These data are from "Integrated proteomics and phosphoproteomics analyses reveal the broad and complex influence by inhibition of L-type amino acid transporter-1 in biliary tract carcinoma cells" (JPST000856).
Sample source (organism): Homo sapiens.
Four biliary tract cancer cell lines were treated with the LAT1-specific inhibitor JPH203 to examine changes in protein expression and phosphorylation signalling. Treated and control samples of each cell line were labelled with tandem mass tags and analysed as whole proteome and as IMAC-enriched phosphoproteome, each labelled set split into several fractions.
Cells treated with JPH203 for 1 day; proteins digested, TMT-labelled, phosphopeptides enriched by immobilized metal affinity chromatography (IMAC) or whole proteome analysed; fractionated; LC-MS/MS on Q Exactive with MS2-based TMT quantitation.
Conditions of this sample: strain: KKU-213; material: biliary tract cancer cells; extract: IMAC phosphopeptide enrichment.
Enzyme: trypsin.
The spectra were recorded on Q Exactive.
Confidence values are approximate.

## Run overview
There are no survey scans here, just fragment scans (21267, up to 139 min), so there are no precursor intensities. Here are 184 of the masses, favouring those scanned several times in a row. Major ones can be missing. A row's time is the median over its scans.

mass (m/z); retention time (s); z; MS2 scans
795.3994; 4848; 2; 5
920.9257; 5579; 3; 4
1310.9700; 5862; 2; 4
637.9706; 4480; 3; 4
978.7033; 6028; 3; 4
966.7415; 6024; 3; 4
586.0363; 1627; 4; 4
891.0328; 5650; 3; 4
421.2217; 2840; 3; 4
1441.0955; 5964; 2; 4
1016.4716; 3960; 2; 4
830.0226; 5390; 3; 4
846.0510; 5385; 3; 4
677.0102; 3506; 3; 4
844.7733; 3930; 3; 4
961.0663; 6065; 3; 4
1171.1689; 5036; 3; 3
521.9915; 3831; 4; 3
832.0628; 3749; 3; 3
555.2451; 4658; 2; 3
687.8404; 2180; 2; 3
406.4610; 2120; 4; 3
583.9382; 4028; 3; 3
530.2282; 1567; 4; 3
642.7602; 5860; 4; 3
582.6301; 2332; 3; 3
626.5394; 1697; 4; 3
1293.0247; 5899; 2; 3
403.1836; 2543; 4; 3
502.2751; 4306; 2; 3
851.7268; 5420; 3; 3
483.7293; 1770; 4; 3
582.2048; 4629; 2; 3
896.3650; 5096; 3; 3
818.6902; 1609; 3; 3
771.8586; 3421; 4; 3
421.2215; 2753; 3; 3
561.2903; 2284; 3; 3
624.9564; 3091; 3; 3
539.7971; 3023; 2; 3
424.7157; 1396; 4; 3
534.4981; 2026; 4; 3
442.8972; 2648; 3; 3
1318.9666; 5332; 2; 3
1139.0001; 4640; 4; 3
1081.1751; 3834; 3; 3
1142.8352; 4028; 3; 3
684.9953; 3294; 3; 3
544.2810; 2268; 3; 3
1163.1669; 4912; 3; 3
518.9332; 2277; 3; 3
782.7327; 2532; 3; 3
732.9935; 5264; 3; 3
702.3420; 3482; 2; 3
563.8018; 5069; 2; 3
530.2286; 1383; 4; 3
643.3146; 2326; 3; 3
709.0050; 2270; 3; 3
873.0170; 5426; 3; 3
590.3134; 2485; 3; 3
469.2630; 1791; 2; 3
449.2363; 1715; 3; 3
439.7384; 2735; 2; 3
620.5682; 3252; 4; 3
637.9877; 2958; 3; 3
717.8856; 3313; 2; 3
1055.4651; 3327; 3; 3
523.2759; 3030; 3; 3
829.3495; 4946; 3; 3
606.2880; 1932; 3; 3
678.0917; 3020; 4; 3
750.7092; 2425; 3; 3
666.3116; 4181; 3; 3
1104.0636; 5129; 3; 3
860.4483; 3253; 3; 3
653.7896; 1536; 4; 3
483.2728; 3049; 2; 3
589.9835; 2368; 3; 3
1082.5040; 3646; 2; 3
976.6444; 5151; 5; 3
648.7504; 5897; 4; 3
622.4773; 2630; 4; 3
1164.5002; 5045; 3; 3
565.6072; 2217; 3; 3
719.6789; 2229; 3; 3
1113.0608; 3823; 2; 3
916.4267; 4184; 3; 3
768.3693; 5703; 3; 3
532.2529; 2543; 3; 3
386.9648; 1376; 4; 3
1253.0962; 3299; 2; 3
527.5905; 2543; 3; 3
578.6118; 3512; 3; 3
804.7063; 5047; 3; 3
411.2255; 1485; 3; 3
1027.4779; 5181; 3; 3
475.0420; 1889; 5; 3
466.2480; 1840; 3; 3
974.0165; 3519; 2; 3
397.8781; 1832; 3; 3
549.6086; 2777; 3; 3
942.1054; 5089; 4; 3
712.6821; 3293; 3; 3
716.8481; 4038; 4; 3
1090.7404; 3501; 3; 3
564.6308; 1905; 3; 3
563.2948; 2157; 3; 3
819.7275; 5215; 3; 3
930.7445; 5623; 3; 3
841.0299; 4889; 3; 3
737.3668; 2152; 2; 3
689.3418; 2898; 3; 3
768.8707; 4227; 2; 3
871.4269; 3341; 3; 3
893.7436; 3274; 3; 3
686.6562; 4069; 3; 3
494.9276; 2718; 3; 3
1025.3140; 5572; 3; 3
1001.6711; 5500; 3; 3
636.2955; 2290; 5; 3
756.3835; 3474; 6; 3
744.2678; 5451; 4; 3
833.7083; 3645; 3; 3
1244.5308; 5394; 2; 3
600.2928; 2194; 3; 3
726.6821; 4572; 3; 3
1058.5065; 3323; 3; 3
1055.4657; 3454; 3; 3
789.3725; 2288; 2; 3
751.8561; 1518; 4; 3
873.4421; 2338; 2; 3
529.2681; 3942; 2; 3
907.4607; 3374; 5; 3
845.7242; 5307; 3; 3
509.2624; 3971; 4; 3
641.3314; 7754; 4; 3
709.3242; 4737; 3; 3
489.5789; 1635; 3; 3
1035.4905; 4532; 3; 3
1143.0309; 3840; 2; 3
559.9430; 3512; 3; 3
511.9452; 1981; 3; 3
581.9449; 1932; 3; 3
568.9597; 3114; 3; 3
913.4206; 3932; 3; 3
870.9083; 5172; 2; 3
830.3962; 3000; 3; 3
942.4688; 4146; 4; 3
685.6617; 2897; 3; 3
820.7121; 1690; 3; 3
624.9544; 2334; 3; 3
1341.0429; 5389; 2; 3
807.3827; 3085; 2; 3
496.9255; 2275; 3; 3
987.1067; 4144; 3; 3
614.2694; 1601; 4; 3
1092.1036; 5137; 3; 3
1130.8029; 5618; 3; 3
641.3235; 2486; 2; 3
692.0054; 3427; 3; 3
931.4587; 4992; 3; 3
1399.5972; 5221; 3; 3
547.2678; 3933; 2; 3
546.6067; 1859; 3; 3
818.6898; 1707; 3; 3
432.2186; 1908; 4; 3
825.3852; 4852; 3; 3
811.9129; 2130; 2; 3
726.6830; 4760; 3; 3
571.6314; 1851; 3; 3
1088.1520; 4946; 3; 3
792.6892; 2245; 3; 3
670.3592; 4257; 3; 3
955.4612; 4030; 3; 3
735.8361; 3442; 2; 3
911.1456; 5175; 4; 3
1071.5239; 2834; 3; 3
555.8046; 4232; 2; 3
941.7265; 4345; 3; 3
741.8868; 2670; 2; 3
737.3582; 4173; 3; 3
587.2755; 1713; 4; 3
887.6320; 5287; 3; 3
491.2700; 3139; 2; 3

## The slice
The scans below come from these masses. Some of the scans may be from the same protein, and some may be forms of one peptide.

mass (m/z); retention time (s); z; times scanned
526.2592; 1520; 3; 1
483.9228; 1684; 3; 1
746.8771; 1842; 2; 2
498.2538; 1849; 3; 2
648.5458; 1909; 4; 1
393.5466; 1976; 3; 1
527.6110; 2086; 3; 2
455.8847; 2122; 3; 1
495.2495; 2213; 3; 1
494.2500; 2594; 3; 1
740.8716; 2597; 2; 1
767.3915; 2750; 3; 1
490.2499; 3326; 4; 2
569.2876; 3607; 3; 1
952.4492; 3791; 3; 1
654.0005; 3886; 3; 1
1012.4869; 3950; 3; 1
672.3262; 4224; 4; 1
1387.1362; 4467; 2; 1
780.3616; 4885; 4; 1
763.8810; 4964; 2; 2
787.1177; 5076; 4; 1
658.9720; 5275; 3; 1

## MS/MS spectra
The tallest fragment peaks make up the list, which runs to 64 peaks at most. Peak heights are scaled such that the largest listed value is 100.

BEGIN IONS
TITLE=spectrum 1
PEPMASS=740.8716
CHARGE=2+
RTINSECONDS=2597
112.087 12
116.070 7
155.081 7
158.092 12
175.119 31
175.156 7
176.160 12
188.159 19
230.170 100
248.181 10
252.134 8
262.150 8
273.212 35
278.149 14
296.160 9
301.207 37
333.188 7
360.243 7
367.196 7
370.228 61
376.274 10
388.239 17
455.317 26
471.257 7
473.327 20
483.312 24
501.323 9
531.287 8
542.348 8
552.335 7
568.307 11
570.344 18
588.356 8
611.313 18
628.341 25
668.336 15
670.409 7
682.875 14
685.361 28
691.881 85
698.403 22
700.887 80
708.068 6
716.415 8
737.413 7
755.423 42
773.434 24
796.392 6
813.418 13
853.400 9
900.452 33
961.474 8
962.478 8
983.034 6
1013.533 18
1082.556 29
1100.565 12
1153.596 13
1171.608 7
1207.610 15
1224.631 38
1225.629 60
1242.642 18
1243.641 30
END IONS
Assignment: (+229.16)-AS(+79.97)ISQGPPTASR (prob. 0.90); alternatively (+229.16)-ASIS(+79.97)QGPPTASR (prob. 0.10)
From: Dedicator of cytokinesis protein 6 (DOCK6, Q96HP0)
Explained peaks (top candidate): 112.087 is immonium R-NH3, 155.081 is internal GP, 158.092 is y1-NH3, 175.119 is y1, 230.170 is tag ion, 252.134 is internal GPP, 262.150 is y2, 273.212 is a1, 278.149 is internal PPT-H2O, 296.160 is internal PPT, 301.207 is b1, 333.188 is y3, 367.196 is internal PPTA, 370.228 is b2-H3PO4, 483.312 is b3-H3PO4, 531.287 is y5, 570.344 is b4-H3PO4, 611.313 is y6-NH3, 628.341 is y6, 668.336 is y7-NH3, 685.361 is y7, 691.881 is parent-H3PO4++, 698.403 is b5-H3PO4, 755.423 is b6-H3PO4, 813.418 is y8, 853.400 is b6, 900.452 is y9, 1013.533 is y10, 1082.556 is y11-H3PO4

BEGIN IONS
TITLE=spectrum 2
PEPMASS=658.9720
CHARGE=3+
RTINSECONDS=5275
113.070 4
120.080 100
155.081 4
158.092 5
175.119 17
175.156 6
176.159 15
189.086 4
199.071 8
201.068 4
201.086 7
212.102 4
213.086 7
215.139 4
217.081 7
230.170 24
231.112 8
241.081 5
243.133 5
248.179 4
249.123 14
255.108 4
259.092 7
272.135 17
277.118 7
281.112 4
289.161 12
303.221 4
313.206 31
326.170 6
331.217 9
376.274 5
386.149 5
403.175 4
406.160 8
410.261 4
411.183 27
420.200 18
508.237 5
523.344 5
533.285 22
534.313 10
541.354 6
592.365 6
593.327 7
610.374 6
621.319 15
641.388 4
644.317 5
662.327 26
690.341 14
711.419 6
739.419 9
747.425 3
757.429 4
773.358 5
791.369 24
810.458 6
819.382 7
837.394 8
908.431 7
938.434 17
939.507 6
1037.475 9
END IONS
Assignment: (+229.16)-T(+79.97)PLSEAEFEEIMNR (prob. 0.99)
From: Cleavage and polyadenylation specificity factor subunit 6 (CPSF6, Q16630)
Explained peaks: 120.080 is immonium F, 158.092 is y1-NH3, 175.119 is y1, 189.086 is internal SE-CO, 199.071 is internal SE-H2O, 201.086 is internal EA, 215.139 is internal EI-CO, 217.081 is internal SE, 230.170 is tag ion, 241.081 is internal EE-H2O, 243.133 is internal EI, 249.123 is internal EF-CO, 259.092 is internal EE, 272.135 is y2-NH3, 277.118 is internal EF, 289.161 is y2, 403.175 is y3-NH3, 406.160 is internal EFE, 410.261 is b2-H3PO4, 411.183 is b1, 420.200 is y3, 508.237 is b2, 523.344 is b3-H3PO4, 533.285 is y4, 593.327 is a3, 610.374 is b4-H3PO4, 621.319 is b3, 644.317 is y5-H2O, 662.327 is y5, 690.341 is b4-H2O, 739.419 is b5-H3PO4, 773.358 is y6-H2O, 791.369 is y6, 810.458 is b6-H3PO4, 819.382 is b5-H2O, 837.394 is b5, 908.431 is b6, 938.434 is y7, 1037.475 is b7

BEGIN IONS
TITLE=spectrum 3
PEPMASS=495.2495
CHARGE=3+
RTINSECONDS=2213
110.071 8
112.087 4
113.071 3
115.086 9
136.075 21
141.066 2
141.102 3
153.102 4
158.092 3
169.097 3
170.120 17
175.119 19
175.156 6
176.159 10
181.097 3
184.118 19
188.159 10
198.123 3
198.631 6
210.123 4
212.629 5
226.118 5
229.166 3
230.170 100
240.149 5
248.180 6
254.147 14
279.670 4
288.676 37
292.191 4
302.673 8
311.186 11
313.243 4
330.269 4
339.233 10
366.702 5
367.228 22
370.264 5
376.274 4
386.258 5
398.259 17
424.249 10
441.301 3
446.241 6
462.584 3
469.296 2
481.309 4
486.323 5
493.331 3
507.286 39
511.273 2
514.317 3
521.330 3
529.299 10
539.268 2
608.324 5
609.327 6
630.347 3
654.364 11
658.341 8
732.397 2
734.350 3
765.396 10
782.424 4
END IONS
Assignment: unidentified

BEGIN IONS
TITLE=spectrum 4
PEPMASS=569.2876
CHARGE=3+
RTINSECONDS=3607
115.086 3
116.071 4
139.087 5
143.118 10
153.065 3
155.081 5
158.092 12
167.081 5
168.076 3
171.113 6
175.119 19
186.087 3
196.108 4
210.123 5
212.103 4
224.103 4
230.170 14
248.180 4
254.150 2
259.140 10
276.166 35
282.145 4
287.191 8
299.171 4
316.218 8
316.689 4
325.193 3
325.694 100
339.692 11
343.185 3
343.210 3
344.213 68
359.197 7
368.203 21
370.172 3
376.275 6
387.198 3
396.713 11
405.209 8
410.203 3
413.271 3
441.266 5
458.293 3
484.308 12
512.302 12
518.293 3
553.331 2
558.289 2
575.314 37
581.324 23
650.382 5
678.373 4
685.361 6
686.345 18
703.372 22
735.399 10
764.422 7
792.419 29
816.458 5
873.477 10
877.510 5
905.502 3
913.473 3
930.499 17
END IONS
Assignment: (+229.16)-GGPAS(+79.97)PGGLQGLETR (prob. 0.99)
From: Holliday junction recognition protein (HJURP, Q8NCD3)
Explained peaks: 143.118 is internal GL-CO, 155.081 is internal GP, 158.092 is y1-NH3, 171.113 is internal GL, 175.119 is y1, 186.087 is internal QG, 212.103 is internal PGG, 230.170 is tag ion, 259.140 is y2-NH3, 276.166 is y2, 287.191 is b1, 299.171 is internal GLQ, 316.218 is a2, 343.185 is y6-H2O++, 344.213 is b2, 387.198 is y3-H2O, 405.209 is y3, 413.271 is a3, 441.266 is b3, 484.308 is a4, 512.302 is b4, 518.293 is y4, 558.289 is y5-NH3, 575.314 is y5, 581.324 is b5-H3PO4, 678.373 is b6-H3PO4, 685.361 is y6-H2O, 686.345 is y6-NH3, 703.372 is y6, 735.399 is b7-H3PO4, 792.419 is b8-H3PO4, 816.458 is y7, 873.477 is y8, 905.502 is b9-H3PO4, 913.473 is y9-NH3, 930.499 is y9

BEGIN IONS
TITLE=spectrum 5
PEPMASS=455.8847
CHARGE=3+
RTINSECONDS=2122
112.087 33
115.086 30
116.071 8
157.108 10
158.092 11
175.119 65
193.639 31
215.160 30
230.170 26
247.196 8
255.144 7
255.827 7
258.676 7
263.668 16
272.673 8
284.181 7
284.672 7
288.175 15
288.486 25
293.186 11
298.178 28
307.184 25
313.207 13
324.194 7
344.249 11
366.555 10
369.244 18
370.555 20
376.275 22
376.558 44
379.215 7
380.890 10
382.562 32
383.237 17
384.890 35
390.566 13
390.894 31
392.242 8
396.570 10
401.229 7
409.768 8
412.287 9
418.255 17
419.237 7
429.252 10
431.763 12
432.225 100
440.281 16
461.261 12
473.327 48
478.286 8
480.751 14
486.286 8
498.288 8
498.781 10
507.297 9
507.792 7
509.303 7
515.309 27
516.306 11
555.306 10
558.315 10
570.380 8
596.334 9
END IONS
Assignment: (+229.16)-RAS(+79.97)S(+79.97)PFRR (prob. 0.99)
From: Nucleolar and coiled-body phosphoprotein 1 (NOLC1, Q14978)
Explained peaks: 112.087 is immonium R-NH3, 157.108 is y1-H2O, 158.092 is y1-NH3, 175.119 is y1, 193.639 is b1++, 230.170 is tag ion, 263.668 is b3-H3PO4++, 288.175 is y4++, 313.207 is y2-H2O, 440.281 is b2-NH3, 461.261 is y3-NH3, 478.286 is y3, 558.315 is y4-NH3

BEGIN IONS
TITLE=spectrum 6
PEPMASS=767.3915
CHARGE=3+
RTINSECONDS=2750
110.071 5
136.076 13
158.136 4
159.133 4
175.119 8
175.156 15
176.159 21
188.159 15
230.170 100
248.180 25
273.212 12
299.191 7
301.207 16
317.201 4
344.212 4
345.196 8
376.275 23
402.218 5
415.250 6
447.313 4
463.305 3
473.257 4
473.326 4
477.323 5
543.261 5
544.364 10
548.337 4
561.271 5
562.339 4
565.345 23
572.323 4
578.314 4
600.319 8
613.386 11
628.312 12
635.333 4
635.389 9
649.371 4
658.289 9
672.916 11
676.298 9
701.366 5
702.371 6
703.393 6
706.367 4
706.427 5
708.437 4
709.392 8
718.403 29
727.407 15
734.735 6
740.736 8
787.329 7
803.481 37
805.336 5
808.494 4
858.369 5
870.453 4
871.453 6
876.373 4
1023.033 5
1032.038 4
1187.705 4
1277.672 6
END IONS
Assignment: (+229.16)-SEDDEAPS(+79.97)K(+229.16)PAGTTK(+229.16) (prob. 0.95)
From: Nucleolar and coiled-body phosphoprotein 1 (NOLC1, Q14978)
Explained peaks: 230.170 is tag ion, 317.201 is b1, 376.275 is y1, 477.323 is y2, 543.261 is b3-H2O, 561.271 is b3, 635.389 is y4, 658.289 is b4-H2O, 676.298 is b4, 706.427 is y5, 734.735 is parent-H3PO4+++, 787.329 is b5-H2O, 803.481 is y6, 805.336 is b5, 858.369 is b6-H2O, 870.453 is y12++, 876.373 is b6

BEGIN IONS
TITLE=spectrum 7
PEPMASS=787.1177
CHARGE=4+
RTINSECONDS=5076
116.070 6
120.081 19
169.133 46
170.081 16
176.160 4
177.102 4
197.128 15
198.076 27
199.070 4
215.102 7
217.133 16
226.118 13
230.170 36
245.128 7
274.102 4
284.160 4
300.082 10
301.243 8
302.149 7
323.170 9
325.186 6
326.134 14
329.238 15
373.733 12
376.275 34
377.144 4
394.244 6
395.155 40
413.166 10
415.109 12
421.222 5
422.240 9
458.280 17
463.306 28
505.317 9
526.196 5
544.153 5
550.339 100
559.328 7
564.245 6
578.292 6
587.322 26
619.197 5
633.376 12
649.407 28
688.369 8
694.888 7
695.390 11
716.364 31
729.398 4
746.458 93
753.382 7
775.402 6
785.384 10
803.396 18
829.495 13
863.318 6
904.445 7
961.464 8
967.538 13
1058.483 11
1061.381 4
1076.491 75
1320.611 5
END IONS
Assignment: (+229.16)-VEEESTGDPFGFDSDDESLPVSSK(+229.16)N (prob. 0.90)
From: Wings apart-like protein homolog (WAPL, Q7Z5K2)
Explained peaks: 120.081 is immonium F, 230.170 is tag ion, 274.102 is internal TGD, 284.160 is internal PVS, 301.243 is a1, 302.149 is internal PFG, 329.238 is b1, 422.240 is y6-NH3++, 458.280 is b2, 559.328 is a3, 564.245 is internal PFGFD, 587.322 is b3, 688.369 is a4, 716.364 is b4, 775.402 is a5, 785.384 is b5-H2O, 803.396 is b5, 904.445 is b6, 961.464 is b7, 1058.483 is b8-H2O, 1076.491 is b8, 1320.611 is b10

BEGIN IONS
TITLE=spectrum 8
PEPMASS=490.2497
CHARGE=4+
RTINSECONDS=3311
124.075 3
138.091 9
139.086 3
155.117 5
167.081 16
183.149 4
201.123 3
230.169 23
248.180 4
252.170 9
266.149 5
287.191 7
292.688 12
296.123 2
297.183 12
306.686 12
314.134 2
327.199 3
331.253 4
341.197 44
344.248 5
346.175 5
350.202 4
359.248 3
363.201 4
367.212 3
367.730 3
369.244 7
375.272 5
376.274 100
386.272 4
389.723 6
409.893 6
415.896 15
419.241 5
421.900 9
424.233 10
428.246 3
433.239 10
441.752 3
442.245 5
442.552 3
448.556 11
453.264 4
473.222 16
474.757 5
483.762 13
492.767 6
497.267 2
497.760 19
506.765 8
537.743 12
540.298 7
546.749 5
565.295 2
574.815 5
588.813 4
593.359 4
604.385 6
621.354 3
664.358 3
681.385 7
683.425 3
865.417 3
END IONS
Assignment: (+229.16)-RPES(+79.97)PSEIS(+79.97)PIK(+229.16) (prob. 0.95)
From: Wings apart-like protein homolog (WAPL, Q7Z5K2)
Explained peaks: 230.169 is tag ion, 296.123 is internal PSE-H2O, 306.686 is b3++, 314.134 is internal PSE, 341.197 is b4-H3PO4++, 359.248 is y1-NH3, 376.274 is y1, 386.272 is b1, 389.723 is b5-H3PO4++, 433.239 is b6-H3PO4++, 473.222 is b6-H2O++, 497.760 is b7-H3PO4++, 537.743 is b7-H2O++, 546.749 is b7++, 681.385 is b4-H3PO4

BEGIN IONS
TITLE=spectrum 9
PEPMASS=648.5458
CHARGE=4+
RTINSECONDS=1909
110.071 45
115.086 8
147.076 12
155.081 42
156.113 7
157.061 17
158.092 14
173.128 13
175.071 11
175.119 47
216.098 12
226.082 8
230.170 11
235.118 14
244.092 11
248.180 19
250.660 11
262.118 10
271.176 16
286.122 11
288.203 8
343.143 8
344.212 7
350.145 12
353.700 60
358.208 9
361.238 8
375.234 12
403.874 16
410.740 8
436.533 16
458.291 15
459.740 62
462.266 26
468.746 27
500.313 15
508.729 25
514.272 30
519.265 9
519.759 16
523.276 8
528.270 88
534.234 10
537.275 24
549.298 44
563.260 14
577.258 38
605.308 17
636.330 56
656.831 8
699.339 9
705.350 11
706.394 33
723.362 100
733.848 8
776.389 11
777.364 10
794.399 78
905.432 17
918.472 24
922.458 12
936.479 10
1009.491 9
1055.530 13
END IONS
Assignment: (+229.16)-NRHS(+79.97)PDHPGMGSSQASSSSSLR (prob. 0.99)
From: Mediator of RNA polymerase II transcription subunit 19 (MED19, A0JLT2)
Explained peaks: 110.071 is immonium H, 147.076 is internal SS-CO, 155.081 is internal PG, 157.061 is internal SS-H2O, 158.092 is y1-NH3, 175.071 is internal SS, 175.119 is y1, 216.098 is internal SQ, 230.170 is tag ion, 235.118 is internal HP, 250.660 is b2++, 271.176 is y2-NH3, 286.122 is internal PGM, 288.203 is y2, 343.143 is internal PGMG, 344.212 is b1, 350.145 is internal PDH, 353.700 is b4-H3PO4++, 358.208 is y3-NH3, 375.234 is y3, 436.533 is b9+++, 459.740 is b6-H3PO4++, 462.266 is y4, 500.313 is b2, 508.729 is b6++, 528.270 is b7-H3PO4++, 549.298 is y5, 577.258 is b7++, 605.308 is b9-H3PO4++, 636.330 is y6, 699.339 is b11-H3PO4++, 705.350 is y7-H2O, 706.394 is b4-H3PO4, 723.362 is y7, 776.389 is y8-H2O, 794.399 is y8, 905.432 is y9-NH3, 918.472 is b6-H3PO4, 922.458 is y9, 1009.491 is y10, 1055.530 is b7-H3PO4

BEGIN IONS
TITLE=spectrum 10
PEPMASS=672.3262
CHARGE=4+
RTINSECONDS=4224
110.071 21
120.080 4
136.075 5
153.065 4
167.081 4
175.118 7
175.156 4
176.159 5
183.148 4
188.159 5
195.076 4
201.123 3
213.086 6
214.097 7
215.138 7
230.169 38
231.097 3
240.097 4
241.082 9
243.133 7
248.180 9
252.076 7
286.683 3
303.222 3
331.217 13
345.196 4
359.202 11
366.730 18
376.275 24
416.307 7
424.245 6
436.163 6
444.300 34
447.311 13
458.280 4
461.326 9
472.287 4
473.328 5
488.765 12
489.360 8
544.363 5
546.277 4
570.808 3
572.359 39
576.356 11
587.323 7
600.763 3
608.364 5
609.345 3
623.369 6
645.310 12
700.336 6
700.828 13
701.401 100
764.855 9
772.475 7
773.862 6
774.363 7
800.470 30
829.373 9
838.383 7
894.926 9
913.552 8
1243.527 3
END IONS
Assignment: (+229.16)-TIQEVLEEQS(+79.97)EDEDREAK(+229.16) (prob. 0.99)
From: DNA ligase 1 (LIG1, P18858)
Explained peaks: 215.138 is internal LE-CO, 230.169 is tag ion, 243.133 is internal LE, 303.222 is a1, 331.217 is b1, 366.730 is y4++, 376.275 is y1, 416.307 is a2, 424.245 is y5++, 444.300 is b2, 447.311 is y2, 488.765 is y6++, 544.363 is a3, 546.277 is y7++, 572.359 is b3, 576.356 is y3, 645.310 is y9-H3PO4++, 701.401 is b4, 772.475 is a5, 773.862 is y11-H3PO4++, 774.363 is y11-H3PO4++ isotope, 800.470 is b5, 838.383 is y12-H3PO4++, 894.926 is y13-H3PO4++, 913.552 is b6

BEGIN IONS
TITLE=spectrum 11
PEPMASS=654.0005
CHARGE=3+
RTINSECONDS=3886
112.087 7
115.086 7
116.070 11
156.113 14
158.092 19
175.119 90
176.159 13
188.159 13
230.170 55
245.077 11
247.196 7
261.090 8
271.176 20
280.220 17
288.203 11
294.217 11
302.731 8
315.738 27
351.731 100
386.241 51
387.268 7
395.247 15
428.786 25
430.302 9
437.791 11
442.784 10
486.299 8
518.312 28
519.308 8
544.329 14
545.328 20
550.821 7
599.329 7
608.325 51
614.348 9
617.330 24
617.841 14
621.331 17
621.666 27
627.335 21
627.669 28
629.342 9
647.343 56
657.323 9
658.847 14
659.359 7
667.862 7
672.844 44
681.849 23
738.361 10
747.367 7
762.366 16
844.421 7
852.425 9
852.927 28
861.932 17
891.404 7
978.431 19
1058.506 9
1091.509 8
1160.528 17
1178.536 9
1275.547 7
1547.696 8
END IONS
Assignment: (+229.16)-K(+229.16)DS(+79.97)ISEDEMVLR (prob. 0.90); alternatively (+229.16)-K(+229.16)DSIS(+79.97)EDEMVLR (prob. 0.05)
From: WD and tetratricopeptide repeats protein 1 (WDTC1, Q8N5D0)
Explained peaks (top candidate): 112.087 is immonium R-NH3, 158.092 is y1-NH3, 175.119 is y1, 230.170 is tag ion, 245.077 is internal ED, 261.090 is internal EM, 271.176 is y2-NH3, 288.203 is y2, 294.217 is b1++, 351.731 is b2++, 386.241 is b3-H3PO4++, 387.268 is y3, 442.784 is b4-H3PO4++, 486.299 is b5-H3PO4++, 518.312 is y4, 550.821 is b6-H3PO4++, 629.342 is y5-H2O, 657.323 is b7++, 852.425 is b3-NH3

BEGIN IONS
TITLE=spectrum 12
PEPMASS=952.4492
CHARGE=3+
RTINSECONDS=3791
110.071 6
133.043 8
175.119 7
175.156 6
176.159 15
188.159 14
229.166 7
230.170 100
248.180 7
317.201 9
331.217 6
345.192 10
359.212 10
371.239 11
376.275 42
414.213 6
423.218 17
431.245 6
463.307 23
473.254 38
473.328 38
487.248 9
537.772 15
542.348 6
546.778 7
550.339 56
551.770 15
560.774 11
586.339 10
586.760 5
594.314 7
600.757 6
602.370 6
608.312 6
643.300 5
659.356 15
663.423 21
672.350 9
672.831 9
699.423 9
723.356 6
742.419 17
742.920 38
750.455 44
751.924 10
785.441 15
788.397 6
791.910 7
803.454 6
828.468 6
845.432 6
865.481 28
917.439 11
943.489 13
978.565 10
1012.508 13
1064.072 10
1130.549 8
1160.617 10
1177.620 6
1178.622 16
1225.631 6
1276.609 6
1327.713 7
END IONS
Assignment: (+229.16)-ESSRSS(+79.97)QEIETSSC(+57.02)LDSLSSK(+229.16) (prob. 0.60); alternatively (+229.16)-ESSRS(+79.97)SQEIETSSC(+57.02)LDSLSSK(+229.16) (prob. 0.35)
From: Signal-induced proliferation-associated 1-like protein 1 (SIPA1L1, O43166)
Explained peaks (top candidate): 133.043 is immonium C(cam), 230.170 is tag ion, 331.217 is a1, 345.192 is b4++, 359.212 is b1, 376.275 is y1, 423.218 is b6-H3PO4++, 463.307 is y2, 487.248 is b7-H3PO4++, 550.339 is y3, 551.770 is b8-H3PO4++, 600.757 is b8++, 608.312 is b9-H3PO4++, 663.423 is y4, 672.350 is b4-NH3, 672.831 is b10-H3PO4++, 723.356 is b11-H3PO4++, 750.455 is y5, 845.432 is b6-H3PO4, 865.481 is y6, 978.565 is y7, 1225.631 is y9

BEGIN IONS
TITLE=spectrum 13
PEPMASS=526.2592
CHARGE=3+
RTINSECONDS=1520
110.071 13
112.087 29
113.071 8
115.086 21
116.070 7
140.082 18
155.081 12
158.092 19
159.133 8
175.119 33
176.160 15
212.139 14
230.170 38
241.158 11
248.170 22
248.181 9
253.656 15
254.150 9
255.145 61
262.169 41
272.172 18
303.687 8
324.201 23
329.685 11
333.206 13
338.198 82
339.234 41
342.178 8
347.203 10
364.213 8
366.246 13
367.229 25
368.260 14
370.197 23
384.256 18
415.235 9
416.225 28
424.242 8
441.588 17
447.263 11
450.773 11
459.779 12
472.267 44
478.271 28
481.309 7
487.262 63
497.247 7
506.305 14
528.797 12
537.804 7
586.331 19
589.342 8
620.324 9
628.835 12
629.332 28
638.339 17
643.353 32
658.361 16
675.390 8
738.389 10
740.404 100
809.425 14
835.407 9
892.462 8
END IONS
Assignment: (+229.16)-HRM(+15.99)S(+79.97)PGVAGSPR (prob. 0.99)
From: Nuclear receptor coactivator 2 (NCOA2, Q15596)
Explained peaks: 110.071 is immonium H, 112.087 is immonium R-NH3, 155.081 is internal PG, 158.092 is y1-NH3, 175.119 is y1, 230.170 is tag ion, 253.656 is b2-NH3++, 254.150 is internal PGV, 255.145 is y2-NH3, 262.169 is b2++, 272.172 is y2, 339.234 is a1, 342.178 is y3-NH3, 367.229 is b1, 370.197 is b4-H3PO4++, 416.225 is y4, 487.262 is y5, 506.305 is b2-NH3, 586.331 is y6, 643.353 is y7, 740.404 is y8, 809.425 is y9-H3PO4

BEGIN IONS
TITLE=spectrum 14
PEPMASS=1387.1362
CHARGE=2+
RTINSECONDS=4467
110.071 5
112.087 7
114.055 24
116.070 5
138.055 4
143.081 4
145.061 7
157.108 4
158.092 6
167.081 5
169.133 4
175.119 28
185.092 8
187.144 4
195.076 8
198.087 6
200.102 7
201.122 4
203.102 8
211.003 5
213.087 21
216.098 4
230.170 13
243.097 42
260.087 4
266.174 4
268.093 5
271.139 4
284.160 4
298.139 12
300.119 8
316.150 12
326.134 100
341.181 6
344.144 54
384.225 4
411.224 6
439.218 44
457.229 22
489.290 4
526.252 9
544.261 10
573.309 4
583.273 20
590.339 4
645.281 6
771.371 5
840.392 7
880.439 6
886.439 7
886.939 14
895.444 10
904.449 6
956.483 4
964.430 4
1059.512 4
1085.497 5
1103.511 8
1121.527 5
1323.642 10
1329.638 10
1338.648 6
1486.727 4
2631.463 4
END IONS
Assignment: (+42.01)-AETLSGLGDSGAAGAAALSSASS(+79.97)ETGTRR (prob. 0.30); alternatively (+42.01)-AETLSGLGDSGAAGAAALSSAS(+79.97)SETGTRR (prob. 0.25); alternatively (+42.01)-AETLSGLGDSGAAGAAALSS(+79.97)ASSETGTRR (prob. 0.20); alternatively (+42.01)-AETLSGLGDS(+79.97)GAAGAAALSSASSETGTRR (prob. 0.05); alternatively something unlisted (prob. 0.20)
From: Scaffold attachment factor B1 (SAFB, Q15424)
Explained peaks (top candidate): 112.087 is immonium R-NH3, 114.055 is b1, 143.081 is internal AA, 145.061 is internal SG, 157.108 is y1-H2O, 158.092 is y1-NH3, 175.119 is y1, 198.087 is internal SGA-H2O, 200.102 is internal GAA, 201.122 is internal LS, 216.098 is internal SGA, 243.097 is b2, 260.087 is internal GDS, 271.139 is internal AAGA, 316.150 is a3, 326.134 is b3-H2O, 344.144 is b3, 439.218 is b4-H2O, 457.229 is b4, 489.290 is y4, 526.252 is b5-H2O, 544.261 is b5, 573.309 is y5-NH3, 583.273 is b6-H2O, 590.339 is y5, 895.444 is y20-H3PO4++

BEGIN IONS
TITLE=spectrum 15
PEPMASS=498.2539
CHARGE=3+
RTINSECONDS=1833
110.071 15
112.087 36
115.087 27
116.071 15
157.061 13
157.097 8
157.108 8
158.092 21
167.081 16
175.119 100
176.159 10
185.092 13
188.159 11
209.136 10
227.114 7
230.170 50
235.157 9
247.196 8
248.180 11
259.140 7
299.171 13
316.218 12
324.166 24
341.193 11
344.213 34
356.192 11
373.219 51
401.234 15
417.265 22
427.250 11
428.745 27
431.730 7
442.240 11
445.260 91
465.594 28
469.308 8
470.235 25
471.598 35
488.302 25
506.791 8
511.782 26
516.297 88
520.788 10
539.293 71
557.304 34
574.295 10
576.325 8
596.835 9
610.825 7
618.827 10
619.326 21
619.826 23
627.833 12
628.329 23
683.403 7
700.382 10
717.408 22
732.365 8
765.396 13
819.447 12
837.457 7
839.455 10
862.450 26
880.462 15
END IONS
Assignment: (+229.16)-NTAPSRPS(+79.97)PTR (prob. 0.99)
From: Nuclear receptor coactivator 5 (NCOA5, Q9HCD5)
Explained peaks: 112.087 is immonium R-NH3, 157.097 is internal PS-CO, 157.108 is y1-H2O, 158.092 is y1-NH3, 167.081 is internal PS-H2O, 175.119 is y1, 185.092 is internal PS, 230.170 is tag ion, 259.140 is y2-NH3, 316.218 is a1, 341.193 is internal PSR, 344.213 is b1, 356.192 is y3-NH3, 373.219 is y3, 417.265 is a2, 427.250 is b2-H2O, 428.745 is b6++, 442.240 is y4-H3PO4, 445.260 is b2, 465.594 is parent-H3PO4+++, 488.302 is a3, 511.782 is b8-H3PO4++, 516.297 is b3, 539.293 is y5-H3PO4, 700.382 is b5, 839.455 is b6-NH3

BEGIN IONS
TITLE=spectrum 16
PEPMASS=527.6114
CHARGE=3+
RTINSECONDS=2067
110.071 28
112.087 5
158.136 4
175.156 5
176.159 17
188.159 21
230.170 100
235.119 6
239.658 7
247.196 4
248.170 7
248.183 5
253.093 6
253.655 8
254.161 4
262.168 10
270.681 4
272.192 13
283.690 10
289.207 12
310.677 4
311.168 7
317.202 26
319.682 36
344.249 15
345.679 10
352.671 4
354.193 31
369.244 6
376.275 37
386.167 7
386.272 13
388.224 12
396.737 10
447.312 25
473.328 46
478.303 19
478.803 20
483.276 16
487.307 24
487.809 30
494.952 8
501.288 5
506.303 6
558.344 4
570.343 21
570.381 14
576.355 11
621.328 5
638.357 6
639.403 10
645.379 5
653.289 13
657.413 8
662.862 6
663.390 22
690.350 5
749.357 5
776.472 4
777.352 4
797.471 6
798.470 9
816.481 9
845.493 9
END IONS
Assignment: (+229.16)-RYNYTT(+79.97)PK(+229.16) (prob. 0.60); alternatively (+229.16)-RYNYT(+79.97)TPK(+229.16) (prob. 0.10); alternatively (+229.16)-RYNY(+79.97)TTPK(+229.16) (prob. 0.10); alternatively something unlisted (prob. 0.20)
From: Dynein axonemal heavy chain 9 (DNAH9, Q9NYC9) (or a close relative), if the peptide is right
Explained peaks (top candidate): 112.087 is immonium R-NH3, 230.170 is tag ion, 376.275 is y1, 386.272 is b1, 473.328 is y2, 494.952 is parent-H3PO4+++, 645.379 is b3-H2O, 657.413 is y4-H3PO4, 663.390 is b3

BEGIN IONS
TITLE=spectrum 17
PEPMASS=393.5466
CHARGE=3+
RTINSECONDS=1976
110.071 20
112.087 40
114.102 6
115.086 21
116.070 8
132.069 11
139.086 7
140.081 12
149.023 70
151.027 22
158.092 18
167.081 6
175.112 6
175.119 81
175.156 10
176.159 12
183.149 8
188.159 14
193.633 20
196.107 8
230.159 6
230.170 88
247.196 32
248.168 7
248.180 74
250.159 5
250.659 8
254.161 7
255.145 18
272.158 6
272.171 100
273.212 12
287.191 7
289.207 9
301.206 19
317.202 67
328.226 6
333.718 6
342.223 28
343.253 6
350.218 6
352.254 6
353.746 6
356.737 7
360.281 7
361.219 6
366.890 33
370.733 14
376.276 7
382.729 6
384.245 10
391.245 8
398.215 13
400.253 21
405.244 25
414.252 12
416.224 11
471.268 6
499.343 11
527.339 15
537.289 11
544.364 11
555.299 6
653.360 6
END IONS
Assignment: (+229.16)-SPIRGS(+79.97)PR (prob. 0.99)
From: Nuclear receptor coactivator 5 (NCOA5, Q9HCD5)
Explained peaks: 112.087 is immonium R-NH3, 158.092 is y1-NH3, 175.119 is y1, 230.170 is tag ion, 254.161 is y2-H2O, 255.145 is y2-NH3, 272.171 is y2, 289.207 is a1, 317.202 is b1, 342.223 is b4++, 370.733 is b5++, 382.729 is y7-H3PO4++, 398.215 is y4-H3PO4, 405.244 is b6-H3PO4++, 414.252 is b2, 499.343 is a3, 527.339 is b3

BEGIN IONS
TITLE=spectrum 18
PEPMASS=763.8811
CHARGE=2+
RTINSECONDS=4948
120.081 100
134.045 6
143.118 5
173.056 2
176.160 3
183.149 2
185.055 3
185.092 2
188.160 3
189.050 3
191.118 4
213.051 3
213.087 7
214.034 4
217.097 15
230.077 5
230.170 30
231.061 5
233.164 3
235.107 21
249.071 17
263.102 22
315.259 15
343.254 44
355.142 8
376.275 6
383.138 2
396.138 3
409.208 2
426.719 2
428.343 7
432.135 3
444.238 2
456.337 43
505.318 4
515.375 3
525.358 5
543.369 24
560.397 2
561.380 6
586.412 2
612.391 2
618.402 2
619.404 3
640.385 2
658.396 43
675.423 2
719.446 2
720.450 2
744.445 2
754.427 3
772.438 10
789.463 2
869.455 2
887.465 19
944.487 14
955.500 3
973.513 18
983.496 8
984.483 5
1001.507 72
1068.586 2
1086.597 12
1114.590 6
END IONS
Assignment: unidentified

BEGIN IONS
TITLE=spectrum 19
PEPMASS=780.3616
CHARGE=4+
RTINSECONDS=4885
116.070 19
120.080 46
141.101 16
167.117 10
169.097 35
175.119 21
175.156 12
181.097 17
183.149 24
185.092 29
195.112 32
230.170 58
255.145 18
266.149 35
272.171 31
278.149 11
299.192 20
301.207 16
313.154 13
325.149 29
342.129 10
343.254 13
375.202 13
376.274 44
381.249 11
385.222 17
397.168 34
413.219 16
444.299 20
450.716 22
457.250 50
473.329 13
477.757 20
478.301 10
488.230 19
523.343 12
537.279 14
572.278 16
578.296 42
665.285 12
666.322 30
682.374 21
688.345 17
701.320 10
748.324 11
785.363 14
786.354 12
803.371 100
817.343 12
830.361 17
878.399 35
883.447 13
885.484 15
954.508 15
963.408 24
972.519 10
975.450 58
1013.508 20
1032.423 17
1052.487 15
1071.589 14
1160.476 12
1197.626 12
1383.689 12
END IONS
Assignment: (+229.16)-LTLS(+79.97)GSDSVILGDTTTSGASDEEDGQPR via the M+1 peak (prob. 0.70); alternatively (+229.16)-LTLSGS(+79.97)DSVILGDTTTSGASDEEDGQPR via the M+1 peak (prob. 0.15); alternatively something unlisted (prob. 0.15)
From: Serine incorporator 3 (SERINC3, Q13530)
Explained peaks (top candidate): 175.119 is y1, 230.170 is tag ion, 255.145 is y2-NH3, 272.171 is y2, 343.254 is b1, 444.299 is b2, 457.250 is y4, 572.278 is y5, 701.320 is y6, 830.361 is y7, 885.484 is b7-H3PO4, 972.519 is b8-H3PO4, 1032.423 is y9, 1052.487 is b8-H2O, 1071.589 is b9-H3PO4, 1160.476 is y11

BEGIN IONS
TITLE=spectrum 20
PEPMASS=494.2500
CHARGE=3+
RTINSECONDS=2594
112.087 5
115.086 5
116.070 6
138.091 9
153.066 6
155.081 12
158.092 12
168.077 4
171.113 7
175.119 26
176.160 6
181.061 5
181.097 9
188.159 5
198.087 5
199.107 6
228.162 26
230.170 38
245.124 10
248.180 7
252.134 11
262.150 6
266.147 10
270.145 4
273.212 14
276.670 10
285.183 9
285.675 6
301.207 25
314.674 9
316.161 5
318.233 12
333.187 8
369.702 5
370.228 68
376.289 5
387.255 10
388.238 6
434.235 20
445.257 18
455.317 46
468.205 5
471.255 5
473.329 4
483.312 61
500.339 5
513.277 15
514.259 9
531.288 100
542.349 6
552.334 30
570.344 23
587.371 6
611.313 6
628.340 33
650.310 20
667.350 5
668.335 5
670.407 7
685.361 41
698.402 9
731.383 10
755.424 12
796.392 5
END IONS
The same neutral mass as scan 1, in a different charge state and at about the same time. Recurring here: scan 1's b1, y1, y2, y3, y5, y6 and y7.
Assignment: (+229.16)-AS(+79.97)ISQGPPTASR (prob. 0.99)
From: Dedicator of cytokinesis protein 6 (DOCK6, Q96HP0)
Explained peaks: 112.087 is immonium R-NH3, 155.081 is internal GP, 158.092 is y1-NH3, 171.113 is internal PT-CO, 175.119 is y1, 181.097 is internal PT-H2O, 199.107 is internal PT, 230.170 is tag ion, 245.124 is y2-NH3, 252.134 is internal GPP, 262.150 is y2, 266.147 is y5++, 270.145 is internal PTA, 273.212 is a1, 301.207 is b1, 314.674 is y6++, 316.161 is y3-NH3, 333.187 is y3, 370.228 is b2-H3PO4, 434.235 is y4, 468.205 is b2, 483.312 is b3-H3PO4, 513.277 is y5-H2O, 514.259 is y5-NH3, 531.288 is y5, 570.344 is b4-H3PO4, 611.313 is y6-NH3, 628.340 is y6, 650.310 is b4-H2O, 667.350 is y7-H2O, 685.361 is y7, 698.402 is b5-H3PO4, 755.424 is b6-H3PO4

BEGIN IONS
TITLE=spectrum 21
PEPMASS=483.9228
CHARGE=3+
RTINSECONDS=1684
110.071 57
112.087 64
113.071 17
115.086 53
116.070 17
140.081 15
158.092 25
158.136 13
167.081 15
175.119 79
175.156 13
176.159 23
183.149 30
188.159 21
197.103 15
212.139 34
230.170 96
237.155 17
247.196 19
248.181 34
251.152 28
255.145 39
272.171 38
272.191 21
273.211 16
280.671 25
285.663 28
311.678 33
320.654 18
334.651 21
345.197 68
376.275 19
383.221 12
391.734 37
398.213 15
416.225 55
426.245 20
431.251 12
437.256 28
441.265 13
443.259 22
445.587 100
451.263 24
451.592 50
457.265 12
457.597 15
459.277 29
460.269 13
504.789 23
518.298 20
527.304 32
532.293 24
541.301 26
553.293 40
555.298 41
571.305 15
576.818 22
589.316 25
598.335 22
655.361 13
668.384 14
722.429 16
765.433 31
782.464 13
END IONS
Assignment: (+229.16)-DRS(+79.97)PIRGSPR (prob. 0.99)
From: Nuclear receptor coactivator 5 (NCOA5, Q9HCD5)
Explained peaks: 112.087 is immonium R-NH3, 158.092 is y1-NH3, 175.119 is y1, 230.170 is tag ion, 251.152 is b2++, 255.145 is y2-NH3, 272.171 is y2, 285.663 is b3-H3PO4++, 334.651 is b3++, 345.197 is b1, 383.221 is y7-NH3++, 391.734 is y7++, 398.213 is y4-H2O, 416.225 is y4, 426.245 is y8-H3PO4++, 451.263 is parent-H3PO4+++, 555.298 is y5-NH3, 668.384 is y6-NH3, 765.433 is y7-NH3, 782.464 is y7

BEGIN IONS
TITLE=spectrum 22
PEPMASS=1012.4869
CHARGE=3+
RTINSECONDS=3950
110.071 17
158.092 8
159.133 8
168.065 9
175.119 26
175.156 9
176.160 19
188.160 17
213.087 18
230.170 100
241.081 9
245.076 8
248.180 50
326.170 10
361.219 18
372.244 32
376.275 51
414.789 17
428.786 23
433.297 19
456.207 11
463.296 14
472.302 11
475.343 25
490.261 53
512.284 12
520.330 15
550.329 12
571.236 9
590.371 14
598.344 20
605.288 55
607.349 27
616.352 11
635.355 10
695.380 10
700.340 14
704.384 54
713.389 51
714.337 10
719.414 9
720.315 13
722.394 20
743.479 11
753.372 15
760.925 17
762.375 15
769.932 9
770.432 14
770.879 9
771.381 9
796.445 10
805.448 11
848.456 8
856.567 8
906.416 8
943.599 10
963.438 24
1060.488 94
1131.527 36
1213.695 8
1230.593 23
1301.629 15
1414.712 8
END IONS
Assignment: (+229.16)-SK(+229.16)S(+79.97)ISSS(+79.97)NPDLAVAPGSVDDEVSR (prob. 0.30); alternatively (+229.16)-S(+79.97)K(+229.16)SISSS(+79.97)NPDLAVAPGSVDDEVSR (prob. 0.25); alternatively (+229.16)-SK(+229.16)S(+79.97)ISS(+79.97)SNPDLAVAPGSVDDEVSR (prob. 0.20); alternatively (+229.16)-S(+79.97)K(+229.16)SISS(+79.97)SNPDLAVAPGSVDDEVSR (prob. 0.20)
From: Dedicator of cytokinesis protein 6 (DOCK6, Q96HP0)
Explained peaks (top candidate): 158.092 is y1-NH3, 175.119 is y1, 230.170 is tag ion, 326.170 is internal PDL, 361.219 is y3, 372.244 is b3-H3PO4++, 428.786 is b4-H3PO4++, 456.207 is internal PGSVD, 472.302 is b5-H3PO4++, 490.261 is y4, 512.284 is b5-H2O++, 571.236 is internal PGSVDD, 605.288 is y5, 720.315 is y6, 743.479 is b3-H3PO4, 762.375 is b10-H3PO4++, 856.567 is b4-H3PO4, 906.416 is y8, 943.599 is b5-H3PO4, 963.438 is y9, 1060.488 is y10, 1131.527 is y11, 1230.593 is y12, 1301.629 is y13, 1414.712 is y14

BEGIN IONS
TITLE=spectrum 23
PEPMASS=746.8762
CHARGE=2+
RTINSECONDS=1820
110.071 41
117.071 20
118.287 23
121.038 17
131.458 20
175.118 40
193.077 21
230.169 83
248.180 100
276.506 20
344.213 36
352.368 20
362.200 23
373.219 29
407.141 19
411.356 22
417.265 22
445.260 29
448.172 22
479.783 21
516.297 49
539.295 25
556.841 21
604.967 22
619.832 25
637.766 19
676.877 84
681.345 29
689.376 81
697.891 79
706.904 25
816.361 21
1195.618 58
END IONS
The same neutral mass as scan 15, in a different charge state and at about the same time. Shared peaks include that scan's b1, b2, b3, y1 and y3.
Assignment: (+229.16)-NTAPSRPS(+79.97)PTR (prob. 0.85); alternatively (+229.16)-NTAPS(+79.97)RPSPTR (prob. 0.10)
From: Nuclear receptor coactivator 5 (NCOA5, Q9HCD5)
Explained peaks (top candidate): 175.118 is y1, 230.169 is tag ion, 344.213 is b1, 373.219 is y3, 417.265 is a2, 445.260 is b2, 516.297 is b3, 539.295 is y5-H3PO4, 697.891 is parent-H3PO4++

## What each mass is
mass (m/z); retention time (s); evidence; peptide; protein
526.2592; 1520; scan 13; (+229.16)-HRM(+15.99)S(+79.97)PGVAGSPR; NCOA2
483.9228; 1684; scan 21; (+229.16)-DRS(+79.97)PIRGSPR; NCOA5
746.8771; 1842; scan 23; (+229.16)-NTAPSRPS(+79.97)PTR (site uncertain); NCOA5
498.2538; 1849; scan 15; (+229.16)-NTAPSRPS(+79.97)PTR; NCOA5
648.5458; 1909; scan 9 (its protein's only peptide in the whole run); (+229.16)-NRHS(+79.97)PDHPGMGSSQASSSSSLR; MED19 (rests on one peptide)
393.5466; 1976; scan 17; (+229.16)-SPIRGS(+79.97)PR; NCOA5
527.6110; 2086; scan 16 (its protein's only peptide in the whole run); (+229.16)-RYNYTT(+79.97)PK(+229.16) (uncertain); DNAH9 (or a close relative), if the peptide is right (rests on one peptide)
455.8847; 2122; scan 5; (+229.16)-RAS(+79.97)S(+79.97)PFRR; NOLC1
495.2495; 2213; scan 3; no label; -
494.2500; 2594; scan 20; (+229.16)-AS(+79.97)ISQGPPTASR; DOCK6
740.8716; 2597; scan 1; (+229.16)-AS(+79.97)ISQGPPTASR (site uncertain); DOCK6
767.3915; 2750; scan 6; (+229.16)-SEDDEAPS(+79.97)K(+229.16)PAGTTK(+229.16); NOLC1
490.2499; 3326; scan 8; (+229.16)-RPES(+79.97)PSEIS(+79.97)PIK(+229.16); WAPL
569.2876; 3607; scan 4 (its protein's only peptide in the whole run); (+229.16)-GGPAS(+79.97)PGGLQGLETR; HJURP (rests on one peptide)
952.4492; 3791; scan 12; (+229.16)-ESSRSS(+79.97)QEIETSSC(+57.02)LDSLSSK(+229.16) (site uncertain); SIPA1L1
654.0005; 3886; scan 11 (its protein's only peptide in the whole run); (+229.16)-K(+229.16)DS(+79.97)ISEDEMVLR (site uncertain); WDTC1 (rests on one peptide)
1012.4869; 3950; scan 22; (+229.16)-SK(+229.16)S(+79.97)ISSS(+79.97)NPDLAVAPGSVDDEVSR (site uncertain); DOCK6
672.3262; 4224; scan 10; (+229.16)-TIQEVLEEQS(+79.97)EDEDREAK(+229.16); LIG1
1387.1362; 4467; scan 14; (+42.01)-AETLSGLGDSGAAGAAALSSASS(+79.97)ETGTRR (site uncertain); SAFB
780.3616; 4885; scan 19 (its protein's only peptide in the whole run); (+229.16)-LTLS(+79.97)GSDSVILGDTTTSGASDEEDGQPR via the M+1 peak (site uncertain); SERINC3 (rests on one peptide)
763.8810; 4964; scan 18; no label; -
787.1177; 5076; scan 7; (+229.16)-VEEESTGDPFGFDSDDESLPVSSK(+229.16)N; WAPL
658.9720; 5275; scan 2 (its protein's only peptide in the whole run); (+229.16)-T(+79.97)PLSEAEFEEIMNR; CPSF6 (rests on one peptide)

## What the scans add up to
- Scans 1, 20 and 22: 2 peptides of Dedicator of cytokinesis protein 6 (DOCK6, Q96HP0). These scans cover residues 878-901 and 1229-1240 of its 2047 residues.
- Scans 5 and 6: 2 peptides of Nucleolar and coiled-body phosphoprotein 1 (NOLC1, Q14978). These scans cover residues 371-385 and 620-627 of its 699 residues.
- Scans 7 and 8: 2 peptides of Wings apart-like protein homolog (WAPL, Q7Z5K2). These scans cover residues 64-88 and 218-229 of its 1190 residues.
- Scans 15, 17, 21 and 23: 3 peptides of Nuclear receptor coactivator 5 (NCOA5, Q9HCD5). These scans cover residues 2-12 and 27-36 of its 579 residues.